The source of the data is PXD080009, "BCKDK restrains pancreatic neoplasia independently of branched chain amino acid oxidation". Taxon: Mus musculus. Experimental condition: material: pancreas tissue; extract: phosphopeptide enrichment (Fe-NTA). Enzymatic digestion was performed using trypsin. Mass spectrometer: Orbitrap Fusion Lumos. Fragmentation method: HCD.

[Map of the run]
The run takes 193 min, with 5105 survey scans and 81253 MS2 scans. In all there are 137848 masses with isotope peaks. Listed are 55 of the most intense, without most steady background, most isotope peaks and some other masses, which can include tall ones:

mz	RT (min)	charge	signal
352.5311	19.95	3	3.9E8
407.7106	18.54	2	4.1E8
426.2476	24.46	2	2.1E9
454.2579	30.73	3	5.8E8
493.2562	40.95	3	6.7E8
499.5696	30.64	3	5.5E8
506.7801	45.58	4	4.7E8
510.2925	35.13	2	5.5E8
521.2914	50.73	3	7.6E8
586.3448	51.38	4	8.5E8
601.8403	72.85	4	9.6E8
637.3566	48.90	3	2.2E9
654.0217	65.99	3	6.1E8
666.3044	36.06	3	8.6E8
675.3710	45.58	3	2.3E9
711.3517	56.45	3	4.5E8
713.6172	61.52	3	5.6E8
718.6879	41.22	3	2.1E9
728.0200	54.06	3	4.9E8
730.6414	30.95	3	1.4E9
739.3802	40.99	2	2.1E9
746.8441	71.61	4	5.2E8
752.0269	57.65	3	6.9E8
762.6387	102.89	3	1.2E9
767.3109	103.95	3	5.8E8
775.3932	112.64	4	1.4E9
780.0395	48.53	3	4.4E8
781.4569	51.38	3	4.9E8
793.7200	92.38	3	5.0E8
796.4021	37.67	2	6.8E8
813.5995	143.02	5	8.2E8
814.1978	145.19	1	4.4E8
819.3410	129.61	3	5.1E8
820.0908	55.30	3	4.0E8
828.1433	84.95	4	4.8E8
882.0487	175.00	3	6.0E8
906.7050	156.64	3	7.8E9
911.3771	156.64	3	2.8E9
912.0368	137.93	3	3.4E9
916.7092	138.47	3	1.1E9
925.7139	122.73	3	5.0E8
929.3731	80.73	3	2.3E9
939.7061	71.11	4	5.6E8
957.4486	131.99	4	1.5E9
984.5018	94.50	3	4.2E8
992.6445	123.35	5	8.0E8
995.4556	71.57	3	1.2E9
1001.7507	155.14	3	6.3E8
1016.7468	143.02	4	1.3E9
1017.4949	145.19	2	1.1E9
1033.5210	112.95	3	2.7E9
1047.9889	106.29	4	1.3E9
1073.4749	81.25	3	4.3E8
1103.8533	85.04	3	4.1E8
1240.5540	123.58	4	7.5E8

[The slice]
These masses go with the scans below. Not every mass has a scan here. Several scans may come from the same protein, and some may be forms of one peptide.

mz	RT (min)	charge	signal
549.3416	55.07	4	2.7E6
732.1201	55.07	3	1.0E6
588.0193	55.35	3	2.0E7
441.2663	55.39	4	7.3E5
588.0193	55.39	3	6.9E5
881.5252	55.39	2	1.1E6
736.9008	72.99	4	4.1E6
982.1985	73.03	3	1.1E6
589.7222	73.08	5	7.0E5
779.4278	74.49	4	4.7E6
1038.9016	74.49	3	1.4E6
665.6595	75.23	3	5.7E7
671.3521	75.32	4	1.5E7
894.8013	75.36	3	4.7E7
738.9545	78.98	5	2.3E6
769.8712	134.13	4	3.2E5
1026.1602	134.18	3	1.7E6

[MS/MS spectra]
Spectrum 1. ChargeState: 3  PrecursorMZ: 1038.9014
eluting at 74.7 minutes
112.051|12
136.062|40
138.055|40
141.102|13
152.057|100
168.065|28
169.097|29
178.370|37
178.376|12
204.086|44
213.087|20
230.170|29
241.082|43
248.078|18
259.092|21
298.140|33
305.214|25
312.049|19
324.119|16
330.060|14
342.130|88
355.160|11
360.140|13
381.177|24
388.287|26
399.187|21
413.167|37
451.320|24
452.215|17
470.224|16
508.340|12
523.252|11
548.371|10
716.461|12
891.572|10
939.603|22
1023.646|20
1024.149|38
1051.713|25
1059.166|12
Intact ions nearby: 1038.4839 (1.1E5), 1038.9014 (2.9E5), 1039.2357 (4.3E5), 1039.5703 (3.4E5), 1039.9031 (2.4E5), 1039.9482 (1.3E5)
Plausible peptides:
1. [+42.0106]-SETAPAETAAPAPVEK[+304.2071]S[+79.9663]PAK[+304.2071]K[+304.2071] - 90%
Peaks accounted for:
- 451.320: y1
- 1051.713: y4
- 259.092: b2
- 360.140: b3
- 939.603: y9-H3PO4²⁺
- 1023.646: y11-H3PO4²⁺
- 1059.166: y12-H3PO4²⁺
- 241.082: b2-H2O
- 342.130: b3-H2O
- 413.167: b4-H2O
- 298.140: int(PAE)
- 399.187: int(ETAP)
- 470.224: int(PAETA)
- 305.214: tag ion
- 1024.149: y11-H3PO4²⁺ iso1

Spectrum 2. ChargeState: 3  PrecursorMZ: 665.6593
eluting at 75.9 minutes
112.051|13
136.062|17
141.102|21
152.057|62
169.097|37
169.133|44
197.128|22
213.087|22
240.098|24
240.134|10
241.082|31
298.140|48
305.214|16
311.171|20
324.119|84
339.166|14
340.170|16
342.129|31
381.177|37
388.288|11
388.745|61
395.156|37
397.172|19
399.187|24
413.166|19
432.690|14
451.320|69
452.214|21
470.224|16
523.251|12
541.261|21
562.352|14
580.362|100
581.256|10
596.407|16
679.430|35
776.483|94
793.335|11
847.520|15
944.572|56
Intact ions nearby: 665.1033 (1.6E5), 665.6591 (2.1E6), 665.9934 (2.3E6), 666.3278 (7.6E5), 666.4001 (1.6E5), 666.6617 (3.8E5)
Plausible peptides:
1. [+42.0106]-S[+79.9663]ETAPAETAAPAPVEK[+304.2071] - 50%
2. [+42.0106]-SET[+79.9663]APAETAAPAPVEK[+304.2071] - 40%
The doubt is over which residue is modified.
Peaks accounted for, assuming the first:
- 451.320: y1
- 580.362: y2
- 679.430: y3
- 776.483: y4
- 388.745: y4²⁺
- 847.520: y5
- 944.572: y6
- 562.352: y2-H2O
- 241.082: b2-H3PO4
- 342.129: b3-H3PO4
- 413.166: b4-H3PO4
- 581.256: b6-H3PO4
- 141.102: int(AP-CO)
- 169.097: int(AP)
- 169.133: int(PV-CO)
- 197.128: int(PV)
- 240.134: int(APA)
- 298.140: int(PAE)
- 311.171: int(AAPA)
- 399.187: int(ETAP)
- 470.224: int(PAETA)
- 541.261: int(PAETAA)
- 305.214: tag ion

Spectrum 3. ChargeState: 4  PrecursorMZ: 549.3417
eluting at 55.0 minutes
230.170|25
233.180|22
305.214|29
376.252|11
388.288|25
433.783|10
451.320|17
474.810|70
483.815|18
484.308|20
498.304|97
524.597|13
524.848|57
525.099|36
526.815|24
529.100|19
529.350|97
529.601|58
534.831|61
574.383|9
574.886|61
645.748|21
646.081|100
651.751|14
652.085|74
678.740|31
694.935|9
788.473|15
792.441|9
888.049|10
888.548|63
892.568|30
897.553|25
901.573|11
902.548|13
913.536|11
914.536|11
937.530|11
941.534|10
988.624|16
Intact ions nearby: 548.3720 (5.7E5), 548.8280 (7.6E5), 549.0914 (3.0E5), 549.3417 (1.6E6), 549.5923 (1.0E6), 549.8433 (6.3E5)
Plausible peptides:
1. [+304.2071]-AAK[+304.2071]S[+79.9663]PAK[+304.2071]PK[+304.2071] - 90%
Peaks accounted for:
- 451.320: y1
- 574.886: y5²⁺
- 376.252: b1
- 474.810: b4-H3PO4²⁺
- 524.848: precursor-H3PO4⁴⁺
- 305.214: tag ion
- 525.099: precursor-H3PO4⁴⁺ iso1

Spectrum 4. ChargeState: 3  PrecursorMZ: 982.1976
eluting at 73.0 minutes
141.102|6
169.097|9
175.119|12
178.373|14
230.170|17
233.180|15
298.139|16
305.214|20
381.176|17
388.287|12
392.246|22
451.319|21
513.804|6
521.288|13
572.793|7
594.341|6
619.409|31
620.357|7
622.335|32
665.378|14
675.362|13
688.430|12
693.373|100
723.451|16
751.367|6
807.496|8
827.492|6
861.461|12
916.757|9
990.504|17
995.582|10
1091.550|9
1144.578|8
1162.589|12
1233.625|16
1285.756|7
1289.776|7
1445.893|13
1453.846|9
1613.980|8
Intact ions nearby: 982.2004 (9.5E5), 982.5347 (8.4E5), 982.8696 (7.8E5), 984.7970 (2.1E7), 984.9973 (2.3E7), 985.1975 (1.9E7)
Plausible peptides:
1. [+304.2071]-SETAPAETAAPAPVEK[+304.2071]S[+79.9663]PAK[+304.2071] - 99%
Peaks accounted for:
- 451.319: y1
- 619.409: y3
- 392.246: b1
- 521.288: b2
- 622.335: b3
- 693.373: b4
- 861.461: b6
- 990.504: b7
- 1091.550: b8
- 1162.589: b9
- 1233.625: b10
- 688.430: y4-H3PO4
- 665.378: y6-H2O²⁺
- 1445.893: y8-H3PO4
- 723.451: y8-H3PO4²⁺
- 1613.980: y10-H3PO4
- 807.496: y10-H3PO4²⁺
- 675.362: b4-H2O
- 1144.578: b9-H2O
- 594.341: a3
- 141.102: int(AP-CO)
- 169.097: int(AP)
- 298.139: int(PAE)
- 305.214: tag ion

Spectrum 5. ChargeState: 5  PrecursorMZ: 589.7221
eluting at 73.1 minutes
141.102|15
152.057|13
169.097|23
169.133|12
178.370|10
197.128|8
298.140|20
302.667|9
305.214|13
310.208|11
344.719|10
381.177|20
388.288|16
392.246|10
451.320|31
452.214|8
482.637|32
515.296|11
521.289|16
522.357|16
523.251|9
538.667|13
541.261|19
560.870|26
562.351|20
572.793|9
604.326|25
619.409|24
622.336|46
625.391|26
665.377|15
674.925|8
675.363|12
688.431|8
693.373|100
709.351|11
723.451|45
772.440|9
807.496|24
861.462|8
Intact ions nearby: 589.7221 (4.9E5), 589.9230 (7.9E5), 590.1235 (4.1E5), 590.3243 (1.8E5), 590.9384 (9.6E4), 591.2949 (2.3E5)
Same neutral mass as scan 4, in a different charge state and at about the same time. The peaks in common include scan 4's b1, b2, b3, b4, b6, y1 and y3.
Plausible peptides:
1. [+304.2071]-SETAPAETAAPAPVEK[+304.2071]S[+79.9663]PAK[+304.2071] - 99%
Peaks accounted for:
- 451.320: y1
- 522.357: y2
- 619.409: y3
- 310.208: y3²⁺
- 772.440: y8²⁺
- 515.296: y8³⁺
- 392.246: b1
- 521.289: b2
- 622.336: b3
- 693.373: b4
- 861.462: b6
- 688.431: y4-H3PO4
- 344.719: y4-H3PO4²⁺
- 560.870: y5-H3PO4²⁺
- 625.391: y6-H3PO4²⁺
- 665.377: y6-H2O²⁺
- 674.925: y7-H3PO4²⁺
- 723.451: y8-H3PO4²⁺
- 807.496: y10-H3PO4²⁺
- 604.326: b3-H2O
- 675.363: b4-H2O
- 141.102: int(AP-CO)
- 169.097: int(AP)
- 169.133: int(PV-CO)
- 197.128: int(PV)
- 298.140: int(PAE)
- 541.261: int(PAETAA)
- 562.351: int(EK[+304.2071])
- 305.214: tag ion

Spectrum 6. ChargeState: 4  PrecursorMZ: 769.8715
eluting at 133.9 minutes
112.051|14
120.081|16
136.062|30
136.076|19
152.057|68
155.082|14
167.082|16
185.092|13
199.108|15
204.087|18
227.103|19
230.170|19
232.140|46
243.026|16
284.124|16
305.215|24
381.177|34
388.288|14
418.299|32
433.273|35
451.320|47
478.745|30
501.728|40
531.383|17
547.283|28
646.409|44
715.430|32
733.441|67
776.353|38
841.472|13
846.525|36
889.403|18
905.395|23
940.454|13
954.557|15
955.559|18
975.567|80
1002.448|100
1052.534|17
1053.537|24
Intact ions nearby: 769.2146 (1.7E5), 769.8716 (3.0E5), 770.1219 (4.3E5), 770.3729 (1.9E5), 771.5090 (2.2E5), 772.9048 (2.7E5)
Plausible peptides:
1. [+304.2071]-LLDSLEPPGEPGPS[+79.9663]TSIPENDTVDGR - 35%
2. [+304.2071]-LLDSLEPPGEPGPSTS[+79.9663]IPENDTVDGR - 35%
3. [+304.2071]-LLDSLEPPGEPGPST[+79.9663]SIPENDTVDGR - 20%
The doubt is over which residue is modified.
Peaks accounted for, assuming the first:
- 232.140: y2
- 547.283: y5
- 776.353: y7
- 905.395: y8
- 1002.448: y9
- 501.728: y9²⁺
- 418.299: b1
- 531.383: b2
- 646.409: b3
- 733.441: b4
- 846.525: b5
- 975.567: b6
- 715.430: b4-H2O
- 155.082: int(PG)
- 199.108: int(EP-CO)
- 227.103: int(EP)
- 284.124: int(PGE)
- 381.177: int(EPPG)
- 305.215: tag ion

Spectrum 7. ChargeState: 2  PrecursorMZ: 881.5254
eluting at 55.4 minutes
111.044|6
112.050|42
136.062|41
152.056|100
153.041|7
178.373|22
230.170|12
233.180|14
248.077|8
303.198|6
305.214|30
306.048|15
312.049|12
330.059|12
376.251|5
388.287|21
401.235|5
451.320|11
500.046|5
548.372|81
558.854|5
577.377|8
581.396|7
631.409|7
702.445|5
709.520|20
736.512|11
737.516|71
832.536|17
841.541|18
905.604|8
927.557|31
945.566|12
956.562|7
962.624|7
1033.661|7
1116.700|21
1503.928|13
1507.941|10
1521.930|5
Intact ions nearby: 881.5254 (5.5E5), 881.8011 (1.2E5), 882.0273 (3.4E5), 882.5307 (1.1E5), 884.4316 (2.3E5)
Plausible peptides:
1. [+304.2071]-K[+304.2071]PAGAT[+79.9663]PK[+304.2071] - 99%
Peaks accounted for:
- 451.320: y1
- 548.372: y2
- 737.516: b1
- 905.604: b3
- 962.624: b4
- 1033.661: b5
- 631.409: y3-H3PO4
- 702.445: y4-H3PO4
- 927.557: y7-H3PO4
- 1116.700: b6-H3PO4
- 558.854: b6-H3PO4²⁺
- 709.520: a1
- 832.536: precursor-H3PO4²⁺
- 305.214: tag ion

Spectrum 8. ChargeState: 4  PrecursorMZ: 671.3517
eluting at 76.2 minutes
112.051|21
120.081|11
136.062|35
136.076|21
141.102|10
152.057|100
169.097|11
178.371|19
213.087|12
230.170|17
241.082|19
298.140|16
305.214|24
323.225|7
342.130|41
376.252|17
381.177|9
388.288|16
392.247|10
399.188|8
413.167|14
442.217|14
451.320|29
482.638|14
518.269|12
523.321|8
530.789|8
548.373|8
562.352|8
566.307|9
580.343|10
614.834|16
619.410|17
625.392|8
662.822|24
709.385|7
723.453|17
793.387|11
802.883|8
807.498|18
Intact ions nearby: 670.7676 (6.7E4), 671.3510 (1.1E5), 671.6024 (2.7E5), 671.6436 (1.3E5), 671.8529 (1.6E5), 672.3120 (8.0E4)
Plausible peptides:
1. [+42.0106]-SETAPAETAAPAPVEK[+304.2071]S[+79.9663]PAK[+304.2071] - 90%
Peaks accounted for:
- 451.320: y1
- 619.410: y3
- 625.392: y6-H3PO4²⁺
- 723.453: y8-H3PO4²⁺
- 807.498: y10-H3PO4²⁺
- 241.082: b2-H2O
- 342.130: b3-H2O
- 413.167: b4-H2O
- 298.140: int(PAE)
- 399.188: int(ETAP)
- 305.214: tag ion

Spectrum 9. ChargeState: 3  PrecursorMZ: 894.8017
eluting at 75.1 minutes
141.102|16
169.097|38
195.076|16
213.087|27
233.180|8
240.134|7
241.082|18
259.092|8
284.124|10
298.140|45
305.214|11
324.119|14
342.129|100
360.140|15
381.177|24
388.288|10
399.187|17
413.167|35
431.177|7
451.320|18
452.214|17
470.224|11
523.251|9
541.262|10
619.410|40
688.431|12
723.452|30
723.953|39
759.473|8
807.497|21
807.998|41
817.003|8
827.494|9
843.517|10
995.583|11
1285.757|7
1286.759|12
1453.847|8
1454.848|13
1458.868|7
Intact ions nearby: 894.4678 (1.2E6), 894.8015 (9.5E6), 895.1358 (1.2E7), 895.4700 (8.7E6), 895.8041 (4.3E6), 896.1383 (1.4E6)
Compared with scan 4, the neutral mass is about 262.19 Da lighter. The peaks in common include that scan's y1 and y3. Shifted by that mass: that scan's b2 to 259.092, b3 to 360.140, b4 to 431.177.
Plausible peptides:
1. [+42.0106]-SETAPAETAAPAPVEK[+304.2071]S[+79.9663]PAK[+304.2071] - 90%
Peaks accounted for:
- 451.320: y1
- 619.410: y3
- 259.092: b2
- 360.140: b3
- 431.177: b4
- 688.431: y4-H3PO4
- 723.452: y8-H3PO4²⁺
- 807.497: y10-H3PO4²⁺
- 241.082: b2-H2O
- 342.129: b3-H2O
- 413.167: b4-H2O
- 240.134: int(APA)
- 298.140: int(PAE)
- 399.187: int(ETAP)
- 470.224: int(PAETA)
- 541.262: int(PAETAA)
- 305.214: tag ion
- 723.953: y8-H3PO4²⁺ iso1
- 807.998: y10-H3PO4²⁺ iso1

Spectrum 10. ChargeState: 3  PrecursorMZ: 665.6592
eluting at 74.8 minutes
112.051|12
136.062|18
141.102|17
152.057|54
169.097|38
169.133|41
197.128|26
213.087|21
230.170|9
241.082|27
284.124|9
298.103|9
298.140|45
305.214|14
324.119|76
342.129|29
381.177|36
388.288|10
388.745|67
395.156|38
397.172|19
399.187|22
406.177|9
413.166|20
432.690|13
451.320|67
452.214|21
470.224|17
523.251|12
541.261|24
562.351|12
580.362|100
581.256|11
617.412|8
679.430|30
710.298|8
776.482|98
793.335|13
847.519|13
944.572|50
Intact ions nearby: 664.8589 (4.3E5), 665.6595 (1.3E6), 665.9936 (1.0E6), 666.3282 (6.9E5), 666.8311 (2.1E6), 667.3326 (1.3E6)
Plausible peptides:
1. [+42.0106]-S[+79.9663]ETAPAETAAPAPVEK[+304.2071] - 65%
2. [+42.0106]-SET[+79.9663]APAETAAPAPVEK[+304.2071] - 30%
The doubt is over which residue is modified.
Peaks accounted for, assuming the first:
- 451.320: y1
- 580.362: y2
- 679.430: y3
- 776.482: y4
- 388.745: y4²⁺
- 847.519: y5
- 944.572: y6
- 562.351: y2-H2O
- 241.082: b2-H3PO4
- 342.129: b3-H3PO4
- 413.166: b4-H3PO4
- 581.256: b6-H3PO4
- 710.298: b7-H3PO4
- 141.102: int(AP-CO)
- 169.097: int(AP)
- 169.133: int(PV-CO)
- 197.128: int(PV)
- 298.140: int(PAE)
- 399.187: int(ETAP)
- 470.224: int(PAETA)
- 541.261: int(PAETAA)
- 305.214: tag ion

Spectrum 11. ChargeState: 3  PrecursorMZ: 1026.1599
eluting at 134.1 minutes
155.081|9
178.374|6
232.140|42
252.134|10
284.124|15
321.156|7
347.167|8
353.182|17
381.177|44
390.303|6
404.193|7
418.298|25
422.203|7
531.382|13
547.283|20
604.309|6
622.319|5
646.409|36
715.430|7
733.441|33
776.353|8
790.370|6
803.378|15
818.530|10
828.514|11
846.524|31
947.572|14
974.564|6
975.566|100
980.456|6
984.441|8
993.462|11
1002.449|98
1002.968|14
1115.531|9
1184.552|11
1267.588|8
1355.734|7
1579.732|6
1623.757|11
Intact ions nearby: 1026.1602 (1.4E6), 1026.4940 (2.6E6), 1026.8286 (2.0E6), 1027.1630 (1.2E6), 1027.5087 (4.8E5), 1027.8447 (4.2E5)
Plausible peptides:
1. [+304.2071]-LLDSLEPPGEPGPSTS[+79.9663]IPENDTVDGR - 85%
2. [+304.2071]-LLDSLEPPGEPGPS[+79.9663]TSIPENDTVDGR - 10%
3. [+304.2071]-LLDSLEPPGEPGPST[+79.9663]SIPENDTVDGR - 5%
The doubt is over which residue is modified.
Peaks accounted for, assuming the first:
- 232.140: y2
- 347.167: y3
- 547.283: y5
- 776.353: y7
- 1002.449: y9
- 1115.531: y10
- 418.298: b1
- 531.382: b2
- 646.409: b3
- 733.441: b4
- 846.524: b5
- 975.566: b6
- 1355.734: b10
- 984.441: y9-H2O
- 1184.552: y11-H3PO4
- 1623.757: y16-H3PO4
- 715.430: b4-H2O
- 828.514: b5-H2O
- 390.303: a1
- 818.530: a5
- 947.572: a6
- 155.081: int(PG)
- 252.134: int(PPG)
- 284.124: int(PGE)
- 381.177: int(EPPG)

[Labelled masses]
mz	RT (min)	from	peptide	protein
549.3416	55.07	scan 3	[+304.2071]-AAK[+304.2071]S[+79.9663]PAK[+304.2071]PK[+304.2071]	H1-5
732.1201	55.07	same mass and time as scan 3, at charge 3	[+304.2071]-AAK[+304.2071]S[+79.9663]PAK[+304.2071]PK[+304.2071]	H1-5
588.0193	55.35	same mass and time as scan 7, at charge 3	[+304.2071]-K[+304.2071]PAGAT[+79.9663]PK[+304.2071]	H1-5
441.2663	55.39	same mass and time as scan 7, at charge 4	[+304.2071]-K[+304.2071]PAGAT[+79.9663]PK[+304.2071]	H1-5
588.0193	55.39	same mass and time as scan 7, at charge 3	[+304.2071]-K[+304.2071]PAGAT[+79.9663]PK[+304.2071]	H1-5
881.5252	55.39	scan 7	[+304.2071]-K[+304.2071]PAGAT[+79.9663]PK[+304.2071]	H1-5
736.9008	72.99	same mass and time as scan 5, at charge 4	[+304.2071]-SETAPAETAAPAPVEK[+304.2071]S[+79.9663]PAK[+304.2071]	H1-5
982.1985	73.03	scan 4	[+304.2071]-SETAPAETAAPAPVEK[+304.2071]S[+79.9663]PAK[+304.2071]	H1-5
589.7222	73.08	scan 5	[+304.2071]-SETAPAETAAPAPVEK[+304.2071]S[+79.9663]PAK[+304.2071]	H1-5
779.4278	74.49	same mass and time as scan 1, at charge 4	[+42.0106]-SETAPAETAAPAPVEK[+304.2071]S[+79.9663]PAK[+304.2071]K[+304.2071]	H1-5
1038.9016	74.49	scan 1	[+42.0106]-SETAPAETAAPAPVEK[+304.2071]S[+79.9663]PAK[+304.2071]K[+304.2071]	H1-5
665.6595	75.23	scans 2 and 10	[+42.0106]-S[+79.9663]ETAPAETAAPAPVEK[+304.2071] (site uncertain)	H1-5
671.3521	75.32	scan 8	[+42.0106]-SETAPAETAAPAPVEK[+304.2071]S[+79.9663]PAK[+304.2071]	H1-5
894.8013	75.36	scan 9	[+42.0106]-SETAPAETAAPAPVEK[+304.2071]S[+79.9663]PAK[+304.2071]	H1-5
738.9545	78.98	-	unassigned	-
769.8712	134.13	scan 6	[+304.2071]-LLDSLEPPGEPGPS[+79.9663]TSIPENDTVDGR (site uncertain)	Tfg
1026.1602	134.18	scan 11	[+304.2071]-LLDSLEPPGEPGPSTS[+79.9663]IPENDTVDGR (site uncertain)	Tfg

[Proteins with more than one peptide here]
- Scans 1, 2, 3, 4, 5, 7, 8, 9 and 10: 5 peptides of Histone H1.5 (H1-5, P43276). These scans cover residues 2-22, 130-137 and 183-191 of its 223 residues.